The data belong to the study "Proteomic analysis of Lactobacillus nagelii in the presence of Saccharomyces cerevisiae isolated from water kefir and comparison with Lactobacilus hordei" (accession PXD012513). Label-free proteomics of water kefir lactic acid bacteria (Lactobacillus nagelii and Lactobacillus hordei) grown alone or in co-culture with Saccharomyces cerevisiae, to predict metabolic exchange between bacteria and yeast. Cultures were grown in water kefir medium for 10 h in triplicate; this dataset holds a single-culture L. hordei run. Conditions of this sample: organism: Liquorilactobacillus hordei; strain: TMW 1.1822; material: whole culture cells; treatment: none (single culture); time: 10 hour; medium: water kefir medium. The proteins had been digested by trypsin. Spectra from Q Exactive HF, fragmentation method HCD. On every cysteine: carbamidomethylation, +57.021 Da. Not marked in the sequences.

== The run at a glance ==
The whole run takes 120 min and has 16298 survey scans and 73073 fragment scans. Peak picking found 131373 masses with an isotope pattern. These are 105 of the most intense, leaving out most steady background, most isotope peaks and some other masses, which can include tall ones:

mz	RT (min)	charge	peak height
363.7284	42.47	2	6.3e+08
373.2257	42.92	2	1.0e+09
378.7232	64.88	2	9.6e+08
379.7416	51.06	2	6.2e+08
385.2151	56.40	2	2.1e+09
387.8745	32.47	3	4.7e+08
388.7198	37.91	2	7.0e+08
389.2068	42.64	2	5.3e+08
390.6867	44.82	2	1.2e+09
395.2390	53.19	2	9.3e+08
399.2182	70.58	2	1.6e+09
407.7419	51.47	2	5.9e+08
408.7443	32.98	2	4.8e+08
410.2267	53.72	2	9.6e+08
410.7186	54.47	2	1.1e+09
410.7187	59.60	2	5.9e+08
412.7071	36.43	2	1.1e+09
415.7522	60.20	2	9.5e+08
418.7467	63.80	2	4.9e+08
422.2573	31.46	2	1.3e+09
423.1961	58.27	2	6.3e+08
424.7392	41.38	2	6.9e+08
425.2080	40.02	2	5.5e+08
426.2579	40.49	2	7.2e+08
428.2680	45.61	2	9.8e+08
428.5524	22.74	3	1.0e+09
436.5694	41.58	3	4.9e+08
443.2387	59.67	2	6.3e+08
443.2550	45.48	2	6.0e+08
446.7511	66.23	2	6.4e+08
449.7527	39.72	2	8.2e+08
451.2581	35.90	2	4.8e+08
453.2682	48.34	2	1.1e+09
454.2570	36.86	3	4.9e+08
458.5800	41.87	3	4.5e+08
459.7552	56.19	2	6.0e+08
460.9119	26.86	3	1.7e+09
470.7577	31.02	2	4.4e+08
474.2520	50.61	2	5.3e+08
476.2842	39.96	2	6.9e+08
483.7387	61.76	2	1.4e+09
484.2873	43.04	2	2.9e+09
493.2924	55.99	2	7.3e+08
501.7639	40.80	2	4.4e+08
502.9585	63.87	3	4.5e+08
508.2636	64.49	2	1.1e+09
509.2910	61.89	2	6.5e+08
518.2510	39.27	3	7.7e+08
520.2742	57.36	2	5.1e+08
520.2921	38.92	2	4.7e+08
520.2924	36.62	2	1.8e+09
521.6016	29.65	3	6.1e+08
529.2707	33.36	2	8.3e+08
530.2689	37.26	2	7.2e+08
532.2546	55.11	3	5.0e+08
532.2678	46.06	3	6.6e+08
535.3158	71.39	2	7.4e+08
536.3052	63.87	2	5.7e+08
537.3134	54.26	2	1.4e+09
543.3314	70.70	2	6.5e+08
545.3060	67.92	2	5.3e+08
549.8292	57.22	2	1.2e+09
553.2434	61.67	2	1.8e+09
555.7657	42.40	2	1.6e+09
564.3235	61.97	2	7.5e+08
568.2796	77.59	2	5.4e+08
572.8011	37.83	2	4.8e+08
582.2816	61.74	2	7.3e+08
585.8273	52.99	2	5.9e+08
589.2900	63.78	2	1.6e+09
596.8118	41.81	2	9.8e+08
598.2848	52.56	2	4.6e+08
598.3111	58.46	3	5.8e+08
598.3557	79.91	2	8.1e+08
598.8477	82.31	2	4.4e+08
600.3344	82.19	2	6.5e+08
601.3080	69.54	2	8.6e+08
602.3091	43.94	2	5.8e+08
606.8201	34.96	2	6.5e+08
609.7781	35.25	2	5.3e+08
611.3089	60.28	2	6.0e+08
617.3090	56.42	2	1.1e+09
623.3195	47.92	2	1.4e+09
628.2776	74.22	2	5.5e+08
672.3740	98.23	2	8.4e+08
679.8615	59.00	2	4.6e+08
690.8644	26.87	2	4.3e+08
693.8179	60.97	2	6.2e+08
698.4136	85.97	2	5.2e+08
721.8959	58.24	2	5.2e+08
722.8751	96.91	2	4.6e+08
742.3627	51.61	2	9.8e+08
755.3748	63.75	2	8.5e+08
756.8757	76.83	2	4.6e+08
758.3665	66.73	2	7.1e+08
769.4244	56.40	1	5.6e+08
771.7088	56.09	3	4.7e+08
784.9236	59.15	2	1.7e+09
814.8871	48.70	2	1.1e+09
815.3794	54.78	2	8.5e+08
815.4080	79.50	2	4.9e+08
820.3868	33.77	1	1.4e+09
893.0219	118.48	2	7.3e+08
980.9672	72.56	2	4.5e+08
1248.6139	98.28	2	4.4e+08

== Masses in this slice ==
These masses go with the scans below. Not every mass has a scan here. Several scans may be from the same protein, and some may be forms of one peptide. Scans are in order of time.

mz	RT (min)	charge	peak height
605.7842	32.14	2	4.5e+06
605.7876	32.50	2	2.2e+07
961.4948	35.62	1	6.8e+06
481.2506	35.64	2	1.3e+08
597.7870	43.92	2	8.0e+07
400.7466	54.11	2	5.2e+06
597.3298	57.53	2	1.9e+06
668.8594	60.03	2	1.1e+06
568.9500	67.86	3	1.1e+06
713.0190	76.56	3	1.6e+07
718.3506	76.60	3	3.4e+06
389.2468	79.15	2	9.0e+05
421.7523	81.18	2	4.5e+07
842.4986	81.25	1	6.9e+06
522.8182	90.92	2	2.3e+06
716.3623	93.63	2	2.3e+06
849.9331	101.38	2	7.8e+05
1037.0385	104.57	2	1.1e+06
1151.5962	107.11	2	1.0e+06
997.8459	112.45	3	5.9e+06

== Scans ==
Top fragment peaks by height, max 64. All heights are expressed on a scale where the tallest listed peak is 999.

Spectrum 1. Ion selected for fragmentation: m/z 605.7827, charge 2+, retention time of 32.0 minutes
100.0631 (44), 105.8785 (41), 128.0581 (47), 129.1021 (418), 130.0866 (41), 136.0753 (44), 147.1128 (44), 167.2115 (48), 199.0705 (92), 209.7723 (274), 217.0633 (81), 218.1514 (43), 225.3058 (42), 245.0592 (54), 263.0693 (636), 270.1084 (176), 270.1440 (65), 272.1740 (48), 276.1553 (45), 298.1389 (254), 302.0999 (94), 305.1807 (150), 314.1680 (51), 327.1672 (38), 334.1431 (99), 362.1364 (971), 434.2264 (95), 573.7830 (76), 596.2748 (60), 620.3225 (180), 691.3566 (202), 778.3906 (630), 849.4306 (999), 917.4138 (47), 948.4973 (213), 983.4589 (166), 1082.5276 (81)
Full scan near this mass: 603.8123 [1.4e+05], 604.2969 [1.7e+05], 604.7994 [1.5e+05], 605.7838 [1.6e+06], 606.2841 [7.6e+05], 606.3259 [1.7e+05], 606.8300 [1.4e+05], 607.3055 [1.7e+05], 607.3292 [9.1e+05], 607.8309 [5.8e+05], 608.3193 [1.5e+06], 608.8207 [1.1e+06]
Candidates: {"M[Oxidation]DVASASVESAK": "near certain"}
Protein: Cell shape-determining protein MreB (mreB, A0A3S6QNM2, Liquorilactobacillus hordei)
Fragment ions:
y1-18 129.1021
y1-17 130.0866
y1 147.1128
b2-64 199.0705
y2 218.1514
b2-18 245.0592
b2 263.0693
b3-64 298.1389
y3 305.1807
a3 334.1431
b3 362.1364
y4 434.2264
p-64^2 573.7830
y6 620.3225
y7 691.3566
y8 778.3906
y9 849.4306
y10 948.4973

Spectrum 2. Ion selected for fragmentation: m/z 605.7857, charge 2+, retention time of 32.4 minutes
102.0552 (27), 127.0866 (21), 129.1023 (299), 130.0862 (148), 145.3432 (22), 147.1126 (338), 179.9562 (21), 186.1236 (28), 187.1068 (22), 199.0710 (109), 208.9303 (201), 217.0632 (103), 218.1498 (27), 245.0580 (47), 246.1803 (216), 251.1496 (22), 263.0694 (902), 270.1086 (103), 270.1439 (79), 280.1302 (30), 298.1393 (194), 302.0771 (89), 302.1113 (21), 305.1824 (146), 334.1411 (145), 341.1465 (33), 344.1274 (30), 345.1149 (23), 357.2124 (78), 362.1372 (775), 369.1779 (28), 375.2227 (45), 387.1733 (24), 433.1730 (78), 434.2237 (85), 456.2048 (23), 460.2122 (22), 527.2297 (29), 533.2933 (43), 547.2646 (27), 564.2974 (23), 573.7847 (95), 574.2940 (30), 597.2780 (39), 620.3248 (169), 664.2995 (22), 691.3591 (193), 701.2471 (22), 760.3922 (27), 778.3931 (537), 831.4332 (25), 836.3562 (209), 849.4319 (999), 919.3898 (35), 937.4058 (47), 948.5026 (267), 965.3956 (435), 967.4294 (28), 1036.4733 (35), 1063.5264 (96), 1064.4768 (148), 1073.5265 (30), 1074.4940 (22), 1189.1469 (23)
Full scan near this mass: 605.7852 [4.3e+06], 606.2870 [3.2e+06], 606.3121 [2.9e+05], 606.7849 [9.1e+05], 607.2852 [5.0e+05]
The same precursor as scan 1 and at about the same time. The peaks in common include that scan's y2, y3, y4, y6, y7, y8, y9 and y10.
Candidates: {"M[Oxidation]DVASASVESAK": "near certain"}
Protein: Cell shape-determining protein MreB (mreB, A0A3S6QNM2, Liquorilactobacillus hordei)
Fragment ions:
imm(E) 102.0552
y1-18 129.1023
y1-17 130.0862
y1 147.1126
internal-SV 187.1068
b2-64 199.0710
y2 218.1498
b2-18 245.0580
b2 263.0694
b3-64 298.1393
y3 305.1824
a3 334.1411
b3-18 344.1274
b3 362.1372
b4-64 369.1779
b4 433.1730
y4 434.2237
y5 533.2933
p-64^2 573.7847
y6 620.3248
y7 691.3591
y8 778.3931
y9 849.4319
y10 948.5026
y11 1063.5264
Probably mixed in: SRSEGFGDEVK [z=2] - y2 246.1803, y3 375.2227, b4 460.2122, b8 836.3562, b9 965.3956

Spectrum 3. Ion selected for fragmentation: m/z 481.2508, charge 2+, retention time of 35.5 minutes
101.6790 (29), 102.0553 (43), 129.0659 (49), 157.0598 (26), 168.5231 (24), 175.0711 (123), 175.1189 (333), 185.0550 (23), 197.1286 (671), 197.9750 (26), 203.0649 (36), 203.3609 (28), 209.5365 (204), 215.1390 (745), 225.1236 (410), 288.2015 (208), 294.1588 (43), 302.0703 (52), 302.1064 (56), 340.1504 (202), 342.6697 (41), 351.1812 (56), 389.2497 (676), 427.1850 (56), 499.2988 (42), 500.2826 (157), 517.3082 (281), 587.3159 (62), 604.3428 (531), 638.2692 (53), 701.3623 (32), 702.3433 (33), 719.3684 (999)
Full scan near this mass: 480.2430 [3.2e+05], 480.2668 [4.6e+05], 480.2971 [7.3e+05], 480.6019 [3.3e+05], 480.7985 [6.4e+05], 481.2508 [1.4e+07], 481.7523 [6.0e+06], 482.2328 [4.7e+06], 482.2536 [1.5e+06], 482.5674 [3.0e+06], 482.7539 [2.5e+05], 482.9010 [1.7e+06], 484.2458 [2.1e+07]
Candidates: {"ELDSQTIR": "near certain"}
Protein: Cell shape-determining protein MreB (mreB, A0A3S6QNM2, Liquorilactobacillus hordei)
Fragment ions:
a1 102.0553
internal-DS-28 175.0711
y1 175.1189
internal-DS-18 185.0550
internal-DS 203.0649
a2 215.1390
b2-18 225.1236
y2 288.2015
y5-17^2 294.1588
b3-18 340.1504
y6-18^2 351.1812
y3 389.2497
b4-18 427.1850
y4-18 499.2988
y4-17 500.2826
y4 517.3082
y5-17 587.3159
y5 604.3428
y6-18 701.3623
y6-17 702.3433
y6 719.3684

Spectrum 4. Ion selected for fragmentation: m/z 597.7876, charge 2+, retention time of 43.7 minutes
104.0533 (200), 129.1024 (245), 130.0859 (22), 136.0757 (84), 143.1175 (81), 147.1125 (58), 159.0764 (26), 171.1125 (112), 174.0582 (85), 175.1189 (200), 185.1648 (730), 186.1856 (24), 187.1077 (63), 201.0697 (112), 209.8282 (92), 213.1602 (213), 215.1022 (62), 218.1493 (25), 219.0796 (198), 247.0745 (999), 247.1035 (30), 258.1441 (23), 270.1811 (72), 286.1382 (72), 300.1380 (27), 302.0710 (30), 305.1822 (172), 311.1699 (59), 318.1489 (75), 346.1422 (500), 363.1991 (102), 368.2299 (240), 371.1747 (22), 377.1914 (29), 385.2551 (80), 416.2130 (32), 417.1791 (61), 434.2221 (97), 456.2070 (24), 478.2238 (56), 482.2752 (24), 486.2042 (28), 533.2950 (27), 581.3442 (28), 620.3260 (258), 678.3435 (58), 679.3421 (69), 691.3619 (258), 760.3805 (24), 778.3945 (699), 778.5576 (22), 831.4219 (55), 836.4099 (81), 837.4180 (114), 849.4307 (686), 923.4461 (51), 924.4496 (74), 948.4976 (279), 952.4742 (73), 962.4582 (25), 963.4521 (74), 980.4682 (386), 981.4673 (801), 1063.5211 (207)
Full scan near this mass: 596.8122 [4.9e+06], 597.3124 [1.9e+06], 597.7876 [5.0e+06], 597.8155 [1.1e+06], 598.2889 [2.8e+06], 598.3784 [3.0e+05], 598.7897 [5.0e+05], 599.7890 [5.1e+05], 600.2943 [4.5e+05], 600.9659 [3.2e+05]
Against scan 1, the neutral mass is about 15.99 Da lighter. The peaks in common include scan 1's y2, y3, y4, y6, y7, y8, y9 and y10. Shifted by that mass: that scan's b2 to 247.0745, b3 to 346.1422.
Candidates: {"MDVASASVESAK": "near certain"}
Protein: Cell shape-determining protein MreB (mreB, A0A3S6QNM2, Liquorilactobacillus hordei)
Fragment ions:
imm(M) 104.0533
y1-18 129.1024
y1-17 130.0859
internal-VA-28 143.1175
y1 147.1125
internal-AS 159.0764
internal-VA 171.1125
internal-SV 187.1077
internal-DV 215.1022
y2 218.1493
a2 219.0796
b2 247.0745
internal-VAS 258.1441
internal-DVA 286.1382
y3 305.1822
a3 318.1489
b3 346.1422
y4-18 416.2130
b4 417.1791
y4 434.2221
b5-18 486.2042
y5 533.2950
y6 620.3260
y7 691.3619
y8-18 760.3805
y8 778.3945
y9-18 831.4219
y9 849.4307
y10 948.4976
y11 1063.5211
Probably mixed in: VIGSGTSLDTSR [z=2] - y1 175.1189, b2 213.1602, b3 270.1811, y3 363.1991, y4 478.2238, y6 678.3435, y8 836.4099, y9 923.4461, y10 980.4682

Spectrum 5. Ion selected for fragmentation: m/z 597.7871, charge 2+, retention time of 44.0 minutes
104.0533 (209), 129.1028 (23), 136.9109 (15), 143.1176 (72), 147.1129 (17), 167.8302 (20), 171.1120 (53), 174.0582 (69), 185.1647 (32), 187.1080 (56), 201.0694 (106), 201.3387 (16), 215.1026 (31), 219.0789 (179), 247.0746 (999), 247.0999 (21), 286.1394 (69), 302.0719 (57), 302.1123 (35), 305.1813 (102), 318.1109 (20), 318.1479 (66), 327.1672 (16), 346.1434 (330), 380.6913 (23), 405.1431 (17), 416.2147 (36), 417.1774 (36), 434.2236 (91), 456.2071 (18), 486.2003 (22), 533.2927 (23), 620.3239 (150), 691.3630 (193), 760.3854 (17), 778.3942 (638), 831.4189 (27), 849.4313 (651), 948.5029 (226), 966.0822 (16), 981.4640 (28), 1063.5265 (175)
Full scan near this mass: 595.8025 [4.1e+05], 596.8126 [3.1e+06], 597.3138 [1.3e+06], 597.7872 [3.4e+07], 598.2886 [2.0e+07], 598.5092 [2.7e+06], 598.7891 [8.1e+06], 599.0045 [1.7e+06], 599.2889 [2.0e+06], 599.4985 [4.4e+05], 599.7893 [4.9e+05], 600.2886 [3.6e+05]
The same precursor as scan 4 and at about the same time. Recurring here: that scan's y4, y5, y6, y7, y8, y9, y10 and y11.
Candidates: {"MDVASASVESAK": "near certain"}
Protein: Cell shape-determining protein MreB (mreB, A0A3S6QNM2, Liquorilactobacillus hordei)
Fragment ions:
imm(M) 104.0533
y1-18 129.1028
internal-VA-28 143.1176
y1 147.1129
internal-VA 171.1120
internal-SV 187.1080
internal-DV 215.1026
a2 219.0789
b2 247.0746
internal-DVA 286.1394
y3 305.1813
a3 318.1479
b3 346.1434
y8-18^2 380.6913
y4-18 416.2147
b4 417.1774
y4 434.2236
b5-18 486.2003
y5 533.2927
y6 620.3239
y7 691.3630
y8-18 760.3854
y8 778.3942
y9-18 831.4189
y9 849.4313
y10 948.5029
y11 1063.5265

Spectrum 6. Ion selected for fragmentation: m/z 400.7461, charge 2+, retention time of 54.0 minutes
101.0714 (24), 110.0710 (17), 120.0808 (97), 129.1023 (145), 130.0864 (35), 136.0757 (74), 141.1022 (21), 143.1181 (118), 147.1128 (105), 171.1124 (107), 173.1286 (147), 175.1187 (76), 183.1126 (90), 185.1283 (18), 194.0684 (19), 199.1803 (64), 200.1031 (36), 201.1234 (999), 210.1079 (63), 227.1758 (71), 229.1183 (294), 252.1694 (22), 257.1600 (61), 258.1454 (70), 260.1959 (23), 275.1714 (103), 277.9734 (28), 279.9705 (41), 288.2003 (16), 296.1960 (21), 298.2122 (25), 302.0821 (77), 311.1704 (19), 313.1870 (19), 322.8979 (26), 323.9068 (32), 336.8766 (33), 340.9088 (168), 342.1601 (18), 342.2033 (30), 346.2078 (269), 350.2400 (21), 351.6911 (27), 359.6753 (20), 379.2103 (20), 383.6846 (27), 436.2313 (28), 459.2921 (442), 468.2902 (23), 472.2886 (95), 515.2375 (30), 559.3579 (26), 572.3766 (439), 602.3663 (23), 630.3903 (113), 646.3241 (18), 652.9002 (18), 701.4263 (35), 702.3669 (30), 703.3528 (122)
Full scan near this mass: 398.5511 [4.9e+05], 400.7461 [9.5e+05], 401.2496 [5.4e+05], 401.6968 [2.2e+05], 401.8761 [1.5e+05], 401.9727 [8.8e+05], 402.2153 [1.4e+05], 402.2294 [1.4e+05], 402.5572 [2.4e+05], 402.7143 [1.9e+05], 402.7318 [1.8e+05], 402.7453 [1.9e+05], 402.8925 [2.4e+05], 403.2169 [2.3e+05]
Candidates: {"DLILAQK": "very likely"}
Protein: Dihydroorotase (pyrC, A0A3S6QT03, Liquorilactobacillus hordei)
Fragment ions:
imm(Q) 101.0714
y1-18 129.1023
y1-17 130.0864
y1 147.1128
internal-LA 185.1283
internal-LI-28 199.1803
internal-AQ 200.1031
a2 201.1234
internal-LI 227.1758
b2 229.1183
y2-18 257.1600
y2-17 258.1454
y2 275.1714
internal-ILA 298.2122
internal-LAQ 313.1870
b3 342.2033
y3 346.2078
y4 459.2921
y5 572.3766

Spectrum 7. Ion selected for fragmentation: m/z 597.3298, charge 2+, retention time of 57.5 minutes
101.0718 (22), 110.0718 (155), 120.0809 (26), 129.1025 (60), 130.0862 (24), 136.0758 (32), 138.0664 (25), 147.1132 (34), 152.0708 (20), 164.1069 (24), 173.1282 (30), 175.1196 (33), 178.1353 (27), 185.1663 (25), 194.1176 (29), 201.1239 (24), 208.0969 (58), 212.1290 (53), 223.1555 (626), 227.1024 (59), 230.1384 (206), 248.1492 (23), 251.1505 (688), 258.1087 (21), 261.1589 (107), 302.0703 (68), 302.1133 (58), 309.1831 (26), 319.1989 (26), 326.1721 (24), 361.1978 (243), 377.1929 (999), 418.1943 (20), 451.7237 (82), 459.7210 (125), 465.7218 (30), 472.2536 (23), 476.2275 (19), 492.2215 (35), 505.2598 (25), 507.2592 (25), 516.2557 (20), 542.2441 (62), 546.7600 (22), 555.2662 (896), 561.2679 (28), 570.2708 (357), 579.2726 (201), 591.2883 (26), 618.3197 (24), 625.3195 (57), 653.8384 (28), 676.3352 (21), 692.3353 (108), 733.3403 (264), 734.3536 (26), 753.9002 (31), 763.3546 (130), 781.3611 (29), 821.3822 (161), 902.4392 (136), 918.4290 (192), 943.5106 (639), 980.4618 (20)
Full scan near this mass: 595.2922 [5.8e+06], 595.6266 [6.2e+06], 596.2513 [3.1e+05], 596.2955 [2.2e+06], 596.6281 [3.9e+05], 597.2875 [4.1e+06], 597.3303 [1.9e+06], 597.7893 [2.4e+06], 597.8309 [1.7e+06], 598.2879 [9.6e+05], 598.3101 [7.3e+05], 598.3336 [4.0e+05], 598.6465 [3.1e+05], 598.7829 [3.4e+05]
Candidates: {"HLPEVIADATK": "very likely"}
Protein: Cell shape-determining protein MreB (mreB, A0A3S6QNM2, Liquorilactobacillus hordei)
Fragment ions:
imm(H) 110.0718
y1-18 129.1025
y1-17 130.0862
y1 147.1132
a2 223.1555
b2 251.1505
internal-ADA 258.1087
y3 319.1989
internal-PEV 326.1721
y9^2 472.2536
y5 505.2598
internal-PEVIAD 625.3195
y9 943.5106

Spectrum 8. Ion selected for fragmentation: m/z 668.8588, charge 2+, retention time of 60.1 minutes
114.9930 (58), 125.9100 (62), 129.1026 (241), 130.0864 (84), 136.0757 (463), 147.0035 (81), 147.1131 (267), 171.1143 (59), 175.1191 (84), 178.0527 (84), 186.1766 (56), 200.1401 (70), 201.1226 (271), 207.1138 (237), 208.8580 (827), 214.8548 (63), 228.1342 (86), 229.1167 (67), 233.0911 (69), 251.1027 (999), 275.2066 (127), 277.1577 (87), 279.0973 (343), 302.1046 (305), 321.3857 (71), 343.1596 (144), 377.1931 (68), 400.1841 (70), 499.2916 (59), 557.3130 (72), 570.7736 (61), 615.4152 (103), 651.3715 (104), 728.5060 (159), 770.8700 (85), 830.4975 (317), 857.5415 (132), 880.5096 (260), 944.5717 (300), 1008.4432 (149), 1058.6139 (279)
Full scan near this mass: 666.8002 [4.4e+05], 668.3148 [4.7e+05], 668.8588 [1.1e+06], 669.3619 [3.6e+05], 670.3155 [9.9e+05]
Candidates: {"DYNSEINIIKK": "near certain"}
Protein: Uncharacterized protein (BSQ49_03825, A0A3Q8CXA5, Liquorilactobacillus hordei)
Fragment ions:
y1-18 129.1026
y1-17 130.0864
imm(Y) 136.0757
y1 147.1131
internal-IN-28 200.1401
internal-IN 228.1342
a2 251.1027
y2 275.2066
b2 279.0973
y5 615.4152
y6 728.5060
y7 857.5415
y8 944.5717
y9 1058.6139

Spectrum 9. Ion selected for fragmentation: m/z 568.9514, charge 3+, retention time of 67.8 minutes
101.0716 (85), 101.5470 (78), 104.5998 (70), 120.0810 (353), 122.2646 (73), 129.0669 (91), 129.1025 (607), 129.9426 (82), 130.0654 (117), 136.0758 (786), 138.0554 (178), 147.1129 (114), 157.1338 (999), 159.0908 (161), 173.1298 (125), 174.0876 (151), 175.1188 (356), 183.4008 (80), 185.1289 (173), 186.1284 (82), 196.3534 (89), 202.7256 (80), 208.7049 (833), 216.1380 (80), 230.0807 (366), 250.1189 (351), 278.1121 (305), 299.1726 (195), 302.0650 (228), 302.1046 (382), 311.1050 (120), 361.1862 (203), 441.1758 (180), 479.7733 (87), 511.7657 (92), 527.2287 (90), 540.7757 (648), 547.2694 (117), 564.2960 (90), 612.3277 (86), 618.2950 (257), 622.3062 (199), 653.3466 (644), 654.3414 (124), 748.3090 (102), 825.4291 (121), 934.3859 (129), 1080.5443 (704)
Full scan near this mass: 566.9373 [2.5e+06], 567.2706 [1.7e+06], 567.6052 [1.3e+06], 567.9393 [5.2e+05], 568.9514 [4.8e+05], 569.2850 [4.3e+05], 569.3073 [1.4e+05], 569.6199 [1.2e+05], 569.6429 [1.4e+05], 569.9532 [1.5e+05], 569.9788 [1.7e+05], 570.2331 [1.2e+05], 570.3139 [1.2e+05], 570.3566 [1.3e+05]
Candidates: {"ALNYYPDSKPFAYR": "very likely"}
Protein: Uncharacterized protein (BSQ49_03825, A0A3Q8CXA5, Liquorilactobacillus hordei)
Fragment ions:
imm(F) 120.0810
imm(Y) 136.0758
a2 157.1338
y1 175.1188
b2 185.1289
internal-NY-28 250.1189
internal-NY 278.1121
b3 299.1726
internal-NYY 441.1758
y9^2 540.7757
y10^2 622.3062
y5 653.3466
y9 1080.5443

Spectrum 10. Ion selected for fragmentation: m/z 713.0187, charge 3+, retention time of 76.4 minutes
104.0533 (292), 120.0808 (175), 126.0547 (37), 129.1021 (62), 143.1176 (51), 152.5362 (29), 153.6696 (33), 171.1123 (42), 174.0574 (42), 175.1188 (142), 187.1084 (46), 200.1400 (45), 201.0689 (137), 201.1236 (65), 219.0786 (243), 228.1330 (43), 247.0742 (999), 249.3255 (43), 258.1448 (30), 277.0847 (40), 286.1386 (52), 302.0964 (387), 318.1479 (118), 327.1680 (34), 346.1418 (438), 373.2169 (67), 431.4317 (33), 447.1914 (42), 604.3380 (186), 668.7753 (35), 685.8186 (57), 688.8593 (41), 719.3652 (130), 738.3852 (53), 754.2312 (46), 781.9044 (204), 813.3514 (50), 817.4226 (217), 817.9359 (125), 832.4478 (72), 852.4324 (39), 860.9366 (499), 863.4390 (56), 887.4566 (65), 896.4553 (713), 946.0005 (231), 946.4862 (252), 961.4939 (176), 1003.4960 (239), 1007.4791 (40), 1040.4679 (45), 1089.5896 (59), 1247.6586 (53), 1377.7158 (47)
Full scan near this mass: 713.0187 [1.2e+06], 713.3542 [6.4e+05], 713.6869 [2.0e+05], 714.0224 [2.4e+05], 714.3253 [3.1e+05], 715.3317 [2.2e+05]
Against scan 4, this peptide measures about 942.47 Da heavier. Recurring here: scan 4's b2 and b3. Shifted by that mass: that scan's y1 to 1089.5896 (y9 here), y3 to 1247.6586 (y11 here).
Candidates: {"MDVASASVESAKELDSQTIR": "near certain"}
Protein: Cell shape-determining protein MreB (mreB, A0A3S6QNM2, Liquorilactobacillus hordei)
Fragment ions:
imm(M) 104.0533
internal-VA-28 143.1176
internal-VA 171.1123
y1 175.1188
internal-SV 187.1084
internal-AK 200.1400
a2 219.0786
b2 247.0742
internal-KE 258.1448
internal-DVA 286.1386
a3 318.1479
b3 346.1418
y5 604.3380
y12^2 688.8593
y6 719.3652
y13^2 738.3852
y14^2 781.9044
y15^2 817.4226
y7 832.4478
y16-17^2 852.4324
y16^2 860.9366
y17-18^2 887.4566
y17^2 896.4553
y18^2 946.0005
y8 961.4939
y19^2 1003.4960
y9 1089.5896
y11 1247.6586

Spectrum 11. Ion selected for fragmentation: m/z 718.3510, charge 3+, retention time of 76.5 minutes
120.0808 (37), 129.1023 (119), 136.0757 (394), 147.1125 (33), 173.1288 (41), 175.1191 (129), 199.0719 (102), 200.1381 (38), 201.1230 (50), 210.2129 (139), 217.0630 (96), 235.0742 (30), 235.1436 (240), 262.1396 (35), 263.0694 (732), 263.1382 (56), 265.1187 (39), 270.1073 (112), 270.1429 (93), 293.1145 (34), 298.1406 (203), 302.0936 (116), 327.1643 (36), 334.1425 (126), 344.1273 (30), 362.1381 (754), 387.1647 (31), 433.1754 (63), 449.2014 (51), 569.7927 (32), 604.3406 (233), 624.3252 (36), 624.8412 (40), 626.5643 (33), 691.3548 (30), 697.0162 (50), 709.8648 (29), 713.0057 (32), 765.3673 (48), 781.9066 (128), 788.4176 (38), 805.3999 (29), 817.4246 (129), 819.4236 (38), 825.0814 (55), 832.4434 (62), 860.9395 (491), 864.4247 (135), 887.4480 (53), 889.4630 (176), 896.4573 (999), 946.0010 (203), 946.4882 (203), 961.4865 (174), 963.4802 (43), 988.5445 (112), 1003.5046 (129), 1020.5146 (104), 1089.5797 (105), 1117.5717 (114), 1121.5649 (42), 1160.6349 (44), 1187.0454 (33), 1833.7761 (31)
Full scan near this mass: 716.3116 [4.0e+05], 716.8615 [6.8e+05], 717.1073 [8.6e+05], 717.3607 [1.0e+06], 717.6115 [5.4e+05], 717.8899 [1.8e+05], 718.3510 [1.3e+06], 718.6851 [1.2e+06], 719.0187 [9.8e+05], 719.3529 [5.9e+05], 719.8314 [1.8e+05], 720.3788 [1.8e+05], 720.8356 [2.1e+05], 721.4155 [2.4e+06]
Relative to scan 10, the neutral mass is about 16.00 Da heavier. Shared peaks include scan 10's y8, y9, y14^2, y15^2, y16^2, y17^2, y18^2 and y19^2. Shifted by that mass: scan 10's b2 to 263.0694, b3 to 362.1381.
Candidates: {"M[Oxidation]DVASASVESAKELDSQTIR": "near certain"}
Protein: Cell shape-determining protein MreB (mreB, A0A3S6QNM2, Liquorilactobacillus hordei)
Fragment ions:
y1 175.1191
b2-64 199.0719
internal-AK 200.1381
a2 235.0742
b2 263.0694
b3-64 298.1406
a3 334.1425
b3-18 344.1273
b3 362.1381
b4 433.1754
y5 604.3406
p-64^3 697.0162
y14^2 781.9066
y15^2 817.4246
y16^2 860.9395
y17-18^2 887.4480
y17^2 896.4573
y18^2 946.0010
y8 961.4865
y19^2 1003.5046
y9 1089.5797
y10 1160.6349

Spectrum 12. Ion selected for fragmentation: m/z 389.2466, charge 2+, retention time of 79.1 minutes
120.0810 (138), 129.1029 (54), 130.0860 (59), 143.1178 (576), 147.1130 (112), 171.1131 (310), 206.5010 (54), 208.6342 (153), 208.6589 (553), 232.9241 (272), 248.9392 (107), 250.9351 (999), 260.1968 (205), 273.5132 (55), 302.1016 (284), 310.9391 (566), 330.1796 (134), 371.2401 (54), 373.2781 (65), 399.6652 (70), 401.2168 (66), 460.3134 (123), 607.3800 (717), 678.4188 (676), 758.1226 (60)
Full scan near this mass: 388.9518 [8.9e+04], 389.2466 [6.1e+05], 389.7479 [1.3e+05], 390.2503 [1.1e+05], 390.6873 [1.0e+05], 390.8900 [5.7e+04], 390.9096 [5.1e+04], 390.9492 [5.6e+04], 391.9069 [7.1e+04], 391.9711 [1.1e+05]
Candidates: {"VAFSLLK": "near certain"}
Protein: Uncharacterized protein (BSQ49_07190, A0A3Q8C9S6, Liquorilactobacillus hordei)
Fragment ions:
imm(F) 120.0810
y1-18 129.1029
y1-17 130.0860
a2 143.1178
y1 147.1130
b2 171.1131
y2 260.1968
y3 373.2781
y4 460.3134
y5 607.3800
y6 678.4188

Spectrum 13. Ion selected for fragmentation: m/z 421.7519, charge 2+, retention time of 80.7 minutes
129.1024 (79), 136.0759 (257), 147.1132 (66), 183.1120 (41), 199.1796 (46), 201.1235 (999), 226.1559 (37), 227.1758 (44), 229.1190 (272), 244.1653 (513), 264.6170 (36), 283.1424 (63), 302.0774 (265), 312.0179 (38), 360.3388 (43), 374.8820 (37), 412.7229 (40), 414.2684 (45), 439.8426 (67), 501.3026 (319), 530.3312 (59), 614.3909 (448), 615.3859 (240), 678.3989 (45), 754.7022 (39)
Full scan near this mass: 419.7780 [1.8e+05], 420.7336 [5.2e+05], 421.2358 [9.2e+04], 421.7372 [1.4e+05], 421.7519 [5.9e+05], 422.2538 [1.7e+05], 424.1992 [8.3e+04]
Candidates: {"DLLSGLPK": "near certain"}
Protein: Cell shape-determining protein MreB (mreB, A0A3S6QNM2, Liquorilactobacillus hordei)
Fragment ions:
y1-18 129.1024
y1 147.1132
internal-LL-28 199.1796
a2 201.1235
y2-18 226.1559
internal-LL 227.1758
b2 229.1190
y2 244.1653
y4 414.2684
y5 501.3026
y6 614.3909

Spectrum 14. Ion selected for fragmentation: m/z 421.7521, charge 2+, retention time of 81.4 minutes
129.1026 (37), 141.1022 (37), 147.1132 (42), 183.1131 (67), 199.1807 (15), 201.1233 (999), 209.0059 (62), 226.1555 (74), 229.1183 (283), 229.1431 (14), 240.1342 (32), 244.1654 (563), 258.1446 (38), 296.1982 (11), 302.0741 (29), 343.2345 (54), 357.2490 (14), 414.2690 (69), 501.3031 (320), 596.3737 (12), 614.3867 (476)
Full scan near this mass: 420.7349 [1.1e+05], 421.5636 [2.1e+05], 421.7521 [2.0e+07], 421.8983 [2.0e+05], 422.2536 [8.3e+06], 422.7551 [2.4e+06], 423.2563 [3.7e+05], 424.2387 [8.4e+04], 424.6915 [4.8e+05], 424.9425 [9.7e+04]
The same precursor as scan 13. The peaks in common include scan 13's b2, y1, y2, y4, y5 and y6.
Candidates: {"DLLSGLPK": "near certain"}
Protein: Cell shape-determining protein MreB (mreB, A0A3S6QNM2, Liquorilactobacillus hordei)
Fragment ions:
y1-18 129.1026
y1 147.1132
a2 201.1233
y2-18 226.1555
b2 229.1183
internal-LSG-18 240.1342
y2 244.1654
internal-LSG 258.1446
y3 357.2490
y4 414.2690
y5 501.3031
y6-18 596.3737
y6 614.3867

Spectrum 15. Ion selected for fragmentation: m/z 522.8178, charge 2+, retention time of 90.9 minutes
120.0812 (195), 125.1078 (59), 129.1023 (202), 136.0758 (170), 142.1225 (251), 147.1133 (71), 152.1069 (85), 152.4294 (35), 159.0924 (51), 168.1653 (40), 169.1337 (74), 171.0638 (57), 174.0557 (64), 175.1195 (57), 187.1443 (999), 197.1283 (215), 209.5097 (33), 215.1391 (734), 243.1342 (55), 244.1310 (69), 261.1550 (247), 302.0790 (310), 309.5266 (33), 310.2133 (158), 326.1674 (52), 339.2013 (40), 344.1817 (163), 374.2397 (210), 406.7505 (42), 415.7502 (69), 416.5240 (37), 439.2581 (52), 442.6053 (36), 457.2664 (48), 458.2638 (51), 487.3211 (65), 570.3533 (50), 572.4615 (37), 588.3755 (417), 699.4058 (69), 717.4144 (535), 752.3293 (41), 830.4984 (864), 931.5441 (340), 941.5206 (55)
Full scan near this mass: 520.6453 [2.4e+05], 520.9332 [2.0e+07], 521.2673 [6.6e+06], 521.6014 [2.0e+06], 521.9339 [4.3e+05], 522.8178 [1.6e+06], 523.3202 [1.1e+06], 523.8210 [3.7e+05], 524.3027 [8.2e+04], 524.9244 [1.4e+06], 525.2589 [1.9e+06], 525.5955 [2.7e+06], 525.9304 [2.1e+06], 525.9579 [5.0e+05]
Candidates: {"LTLETLLNK": "near certain"}
Protein: Dihydroorotase (pyrC, A0A3S6QT03, Liquorilactobacillus hordei)
Fragment ions:
y1-18 129.1023
y1 147.1133
a2 187.1443
b2-18 197.1283
b2 215.1391
internal-LE 243.1342
y2-17 244.1310
y2 261.1550
b3-18 310.2133
internal-TLE 344.1817
y3 374.2397
y7-18^2 406.7505
y7^2 415.7502
b4-18 439.2581
b4 457.2664
y4 487.3211
y5-18 570.3533
y5 588.3755
y6-18 699.4058
y6 717.4144
y7 830.4984
y8 931.5441

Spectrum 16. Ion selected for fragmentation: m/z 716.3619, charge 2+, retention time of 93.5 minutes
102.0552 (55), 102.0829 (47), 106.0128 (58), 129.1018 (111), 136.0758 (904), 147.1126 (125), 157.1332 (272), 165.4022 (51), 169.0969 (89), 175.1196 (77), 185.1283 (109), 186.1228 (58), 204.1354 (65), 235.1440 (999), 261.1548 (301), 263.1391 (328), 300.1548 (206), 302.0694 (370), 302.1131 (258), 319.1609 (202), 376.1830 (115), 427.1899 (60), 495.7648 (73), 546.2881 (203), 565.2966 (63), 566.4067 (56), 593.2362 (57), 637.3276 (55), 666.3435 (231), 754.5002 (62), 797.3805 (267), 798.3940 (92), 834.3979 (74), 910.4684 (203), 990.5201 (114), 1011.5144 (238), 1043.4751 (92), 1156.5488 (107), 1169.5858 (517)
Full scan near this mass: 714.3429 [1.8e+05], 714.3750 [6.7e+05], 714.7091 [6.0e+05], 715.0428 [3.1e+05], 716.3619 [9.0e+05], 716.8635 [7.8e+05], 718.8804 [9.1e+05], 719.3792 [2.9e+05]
Candidates: {"VYGTTIMTFVDGK": "near certain"}
Protein: Dihydroorotase (pyrC, A0A3S6QT03, Liquorilactobacillus hordei)
Fragment ions:
y1-18 129.1018
imm(Y) 136.0758
y1 147.1126
y2-18 186.1228
y2 204.1354
a2 235.1440
b2 263.1391
y3 319.1609
y5 565.2966
y6 666.3435
y7 797.3805
y8 910.4684
y9 1011.5144
y11 1169.5858

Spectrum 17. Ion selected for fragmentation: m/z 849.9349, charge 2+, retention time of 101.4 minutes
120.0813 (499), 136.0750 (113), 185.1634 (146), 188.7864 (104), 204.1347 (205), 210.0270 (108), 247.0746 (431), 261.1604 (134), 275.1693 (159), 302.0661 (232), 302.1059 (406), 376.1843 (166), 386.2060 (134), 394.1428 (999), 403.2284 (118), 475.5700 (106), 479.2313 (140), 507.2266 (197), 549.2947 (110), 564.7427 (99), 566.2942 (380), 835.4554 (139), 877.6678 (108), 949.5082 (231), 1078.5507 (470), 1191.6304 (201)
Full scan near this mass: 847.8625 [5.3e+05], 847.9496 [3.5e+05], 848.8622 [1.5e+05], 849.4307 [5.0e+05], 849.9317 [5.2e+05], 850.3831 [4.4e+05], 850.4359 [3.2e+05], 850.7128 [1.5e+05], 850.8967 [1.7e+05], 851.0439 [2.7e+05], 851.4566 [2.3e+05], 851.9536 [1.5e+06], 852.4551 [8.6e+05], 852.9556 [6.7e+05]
Candidates: {"MDFLLENGLVYQAGK as its M+1 isotope": "near certain"}
Protein: Dihydroorotase (pyrC, A0A3S6QT03, Liquorilactobacillus hordei)
Fragment ions:
imm(F) 120.0813
imm(Y) 136.0750
y2 204.1347
b2 247.0746
internal-FL 261.1604
y3 275.1693
internal-DFL 376.1843
y4-17 386.2060
b3 394.1428
y4 403.2284
a4 479.2313
b4 507.2266
y5 566.2942
y8 835.4554
y9 949.5082
y10 1078.5507
y11 1191.6304

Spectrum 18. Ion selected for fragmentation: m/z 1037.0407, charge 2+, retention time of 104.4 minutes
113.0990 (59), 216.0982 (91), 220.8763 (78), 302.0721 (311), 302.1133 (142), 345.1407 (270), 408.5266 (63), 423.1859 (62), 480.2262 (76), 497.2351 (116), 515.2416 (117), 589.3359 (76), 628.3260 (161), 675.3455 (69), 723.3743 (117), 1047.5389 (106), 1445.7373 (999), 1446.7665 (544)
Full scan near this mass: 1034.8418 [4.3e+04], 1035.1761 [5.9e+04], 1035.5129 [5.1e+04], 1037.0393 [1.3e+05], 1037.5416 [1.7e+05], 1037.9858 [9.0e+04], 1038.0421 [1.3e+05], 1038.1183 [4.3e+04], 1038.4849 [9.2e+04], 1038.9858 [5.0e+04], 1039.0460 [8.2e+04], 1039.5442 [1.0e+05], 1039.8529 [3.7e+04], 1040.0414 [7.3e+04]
Candidates: {"SQELGLPGMLGLSESSQLAR": "very likely"}
Protein: Dihydroorotase (pyrC, A0A3S6QT03, Liquorilactobacillus hordei)
Fragment ions:
b2 216.0982
b3 345.1407
b5-18 497.2351
b5 515.2416
b6 628.3260
y14^2 723.3743
y10 1047.5389
y14 1445.7373

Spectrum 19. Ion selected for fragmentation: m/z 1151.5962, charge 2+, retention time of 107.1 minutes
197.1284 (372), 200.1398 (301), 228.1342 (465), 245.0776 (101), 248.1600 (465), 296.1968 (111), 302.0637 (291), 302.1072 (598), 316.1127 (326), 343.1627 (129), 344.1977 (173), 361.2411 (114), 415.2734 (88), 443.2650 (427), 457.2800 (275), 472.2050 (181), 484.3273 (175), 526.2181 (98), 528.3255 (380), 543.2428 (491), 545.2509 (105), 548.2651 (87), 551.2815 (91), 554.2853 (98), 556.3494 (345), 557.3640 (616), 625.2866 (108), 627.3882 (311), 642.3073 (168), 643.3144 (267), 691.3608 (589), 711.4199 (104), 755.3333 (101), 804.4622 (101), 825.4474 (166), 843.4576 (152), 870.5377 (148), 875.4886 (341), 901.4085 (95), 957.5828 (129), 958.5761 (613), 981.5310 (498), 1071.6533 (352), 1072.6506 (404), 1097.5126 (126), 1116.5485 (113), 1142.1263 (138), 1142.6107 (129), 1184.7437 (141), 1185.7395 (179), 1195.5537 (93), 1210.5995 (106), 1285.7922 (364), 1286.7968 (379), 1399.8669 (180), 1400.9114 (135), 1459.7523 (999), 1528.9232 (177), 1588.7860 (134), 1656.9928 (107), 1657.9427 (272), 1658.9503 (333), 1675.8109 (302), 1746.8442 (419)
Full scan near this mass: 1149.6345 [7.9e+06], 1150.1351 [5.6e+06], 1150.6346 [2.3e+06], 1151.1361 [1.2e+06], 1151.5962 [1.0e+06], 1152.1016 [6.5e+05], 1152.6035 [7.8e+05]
Candidates: {"VPVFIASEPLDCVAIGTGESLK": "very likely"}
Protein: Cell shape-determining protein MreB (mreB, A0A3S6QNM2, Liquorilactobacillus hordei)
Fragment ions:
b2 197.1284
b3 296.1968
internal-PVF 344.1977
a4 415.2734
b4 443.2650
internal-PVFI 457.2800
b5 556.3494
b6 627.3882
y7 691.3608
b8-18 825.4474
b8 843.4576
y9 875.4886
p-18^2 1142.6107
y14 1459.7523
y15 1588.7860
y16 1675.8109
y17 1746.8442

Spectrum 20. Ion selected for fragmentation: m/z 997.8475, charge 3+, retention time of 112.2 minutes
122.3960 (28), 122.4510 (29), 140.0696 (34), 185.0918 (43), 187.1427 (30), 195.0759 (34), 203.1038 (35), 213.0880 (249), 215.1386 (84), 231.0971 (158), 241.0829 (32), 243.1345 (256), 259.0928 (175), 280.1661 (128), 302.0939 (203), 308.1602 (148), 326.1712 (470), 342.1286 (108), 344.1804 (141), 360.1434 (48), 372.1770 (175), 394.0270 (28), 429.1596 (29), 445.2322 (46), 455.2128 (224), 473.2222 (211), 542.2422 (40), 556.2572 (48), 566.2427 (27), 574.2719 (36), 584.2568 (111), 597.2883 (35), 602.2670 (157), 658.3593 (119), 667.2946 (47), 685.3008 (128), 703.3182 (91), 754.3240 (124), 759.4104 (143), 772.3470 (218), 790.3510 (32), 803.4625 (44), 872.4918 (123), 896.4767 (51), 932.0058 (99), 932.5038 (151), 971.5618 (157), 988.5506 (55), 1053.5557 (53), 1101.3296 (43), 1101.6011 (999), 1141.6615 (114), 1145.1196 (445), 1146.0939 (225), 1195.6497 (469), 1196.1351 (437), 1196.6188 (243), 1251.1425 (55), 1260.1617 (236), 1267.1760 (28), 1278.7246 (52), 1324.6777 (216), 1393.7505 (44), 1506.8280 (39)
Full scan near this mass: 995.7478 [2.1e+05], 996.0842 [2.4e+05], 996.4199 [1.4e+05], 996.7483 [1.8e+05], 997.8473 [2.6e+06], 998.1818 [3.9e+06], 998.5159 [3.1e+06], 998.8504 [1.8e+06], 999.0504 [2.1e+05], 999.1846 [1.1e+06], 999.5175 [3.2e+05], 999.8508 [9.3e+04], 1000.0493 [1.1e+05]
Candidates: {"ETLEETSPEIAADVIDHGIVLTGGGAQLR": "near certain"}
Protein: Cell shape-determining protein MreB (mreB, A0A3S6QNM2, Liquorilactobacillus hordei)
Fragment ions:
internal-SP 185.0918
internal-TL-28 187.1427
a2 203.1038
b2-18 213.0880
internal-TL 215.1386
b2 231.0971
internal-EE-18 241.0829
internal-LE 243.1345
internal-EE 259.0928
b3-18 326.1712
b3 344.1804
internal-LEE 372.1770
b4-18 455.2128
b4 473.2222
a5 574.2719
b5-18 584.2568
internal-PEIAAD 597.2883
b5 602.2670
y7 658.3593
b6-18 685.3008
b6 703.3182
y8 759.4104
b7-18 772.3470
b7 790.3510
y16^2 803.4625
y9 872.4918
y18^2 896.4767
y19^2 932.0058
y19^2 13C 932.5038
y10 971.5618
y20^2 988.5506
y22^2 1101.6011
y12 1141.6615
y23^2 1145.1196
y24^2 1195.6497
y25-18^2 1251.1425
y25^2 1260.1617
y13 1278.7246
y26^2 1324.6777
y14 1393.7505
y15 1506.8280

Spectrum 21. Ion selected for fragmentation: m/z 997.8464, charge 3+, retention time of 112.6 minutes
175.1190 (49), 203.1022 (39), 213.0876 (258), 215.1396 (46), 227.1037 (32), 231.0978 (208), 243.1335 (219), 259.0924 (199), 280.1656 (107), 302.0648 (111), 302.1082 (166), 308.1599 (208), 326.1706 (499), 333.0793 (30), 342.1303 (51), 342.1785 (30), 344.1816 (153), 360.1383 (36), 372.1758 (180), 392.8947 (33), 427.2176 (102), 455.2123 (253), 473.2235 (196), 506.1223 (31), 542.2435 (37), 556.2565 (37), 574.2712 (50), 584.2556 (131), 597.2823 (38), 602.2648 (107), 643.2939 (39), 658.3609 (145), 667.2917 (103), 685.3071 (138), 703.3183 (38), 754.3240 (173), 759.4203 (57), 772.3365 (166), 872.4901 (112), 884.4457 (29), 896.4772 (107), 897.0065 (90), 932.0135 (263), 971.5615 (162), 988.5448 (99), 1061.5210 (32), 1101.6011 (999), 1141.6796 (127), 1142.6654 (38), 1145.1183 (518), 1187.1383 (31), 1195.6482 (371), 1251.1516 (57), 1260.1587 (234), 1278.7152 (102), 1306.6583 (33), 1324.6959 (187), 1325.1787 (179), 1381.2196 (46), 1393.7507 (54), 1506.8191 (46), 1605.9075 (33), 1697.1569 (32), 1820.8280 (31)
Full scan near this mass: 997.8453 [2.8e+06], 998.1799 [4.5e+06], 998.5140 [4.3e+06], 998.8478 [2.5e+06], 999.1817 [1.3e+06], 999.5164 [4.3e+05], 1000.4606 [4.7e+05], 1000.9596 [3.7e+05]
The same precursor as scan 20 and at about the same time. Shared peaks include scan 20's y18^2, y19^2, y20^2, y22^2, y23^2, y24^2, y25^2 and y26^2.
Candidates: {"ETLEETSPEIAADVIDHGIVLTGGGAQLR": "near certain"}
Protein: Cell shape-determining protein MreB (mreB, A0A3S6QNM2, Liquorilactobacillus hordei)
Fragment ions:
y1 175.1190
a2 203.1022
b2-18 213.0876
internal-TL 215.1396
internal-PE 227.1037
b2 231.0978
internal-LE 243.1335
internal-EE 259.0924
b3-18 326.1706
internal-EET-18 342.1303
b3 344.1816
internal-EET 360.1383
internal-LEE 372.1758
internal-SPEI 427.2176
b4-18 455.2123
b4 473.2235
a5 574.2712
b5-18 584.2556
b5 602.2648
y7 658.3609
b6-18 685.3071
b6 703.3183
y8 759.4203
b7-18 772.3365
y9 872.4901
y18^2 896.4772
y19^2 932.0135
y10 971.5615
y20^2 988.5448
y22^2 1101.6011
y12 1141.6796
y23^2 1145.1183
y24-17^2 1187.1383
y24^2 1195.6482
y25-18^2 1251.1516
y25^2 1260.1587
y13 1278.7152
y26^2 1324.6959
y27^2 1381.2196
y14 1393.7507
y15 1506.8191
y16 1605.9075

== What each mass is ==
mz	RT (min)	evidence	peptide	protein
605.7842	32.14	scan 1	M[Oxidation]DVASASVESAK	mreB
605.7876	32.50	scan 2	M[Oxidation]DVASASVESAK	mreB
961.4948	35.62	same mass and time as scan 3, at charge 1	ELDSQTIR	mreB
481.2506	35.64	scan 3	ELDSQTIR	mreB
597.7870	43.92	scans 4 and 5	MDVASASVESAK	mreB
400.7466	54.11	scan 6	DLILAQK	pyrC
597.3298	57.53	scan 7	HLPEVIADATK	mreB
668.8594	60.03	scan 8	DYNSEINIIKK	Uncharacterized protein (A0A3Q8CXA5)
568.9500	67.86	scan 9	ALNYYPDSKPFAYR	Uncharacterized protein (A0A3Q8CXA5)
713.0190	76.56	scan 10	MDVASASVESAKELDSQTIR	mreB
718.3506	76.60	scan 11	M[Oxidation]DVASASVESAKELDSQTIR	mreB
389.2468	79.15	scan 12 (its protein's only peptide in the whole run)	VAFSLLK	Uncharacterized protein (A0A3Q8C9S6) (rests on one peptide)
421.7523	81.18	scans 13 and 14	DLLSGLPK	mreB
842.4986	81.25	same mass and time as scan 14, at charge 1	DLLSGLPK	mreB
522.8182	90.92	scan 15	LTLETLLNK	pyrC
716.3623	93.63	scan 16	VYGTTIMTFVDGK	pyrC
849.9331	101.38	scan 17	MDFLLENGLVYQAGK as its M+1 isotope	pyrC
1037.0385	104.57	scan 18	SQELGLPGMLGLSESSQLAR	pyrC
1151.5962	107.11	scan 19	VPVFIASEPLDCVAIGTGESLK	mreB
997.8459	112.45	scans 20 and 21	ETLEETSPEIAADVIDHGIVLTGGGAQLR	mreB

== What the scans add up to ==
- Scans 1, 2, 3, 4, 5, 7, 10, 11, 13, 14, 19, 20 and 21: 7 peptides of Cell shape-determining protein MreB (mreB, A0A3S6QNM2, Liquorilactobacillus hordei). These scans cover residues 210-229, 232-239 and 265-326 of its 334 residues.
- Scans 6, 15, 16, 17 and 18: 5 peptides of Dihydroorotase (pyrC, A0A3S6QT03, Liquorilactobacillus hordei). These scans cover residues 1-15, 197-223, 345-353 and 408-420 of its 427 residues.
- Scans 8 and 9: 2 peptides of Uncharacterized protein (BSQ49_03825, A0A3Q8CXA5, Liquorilactobacillus hordei). These scans cover residues 64-88 of its 103 residues.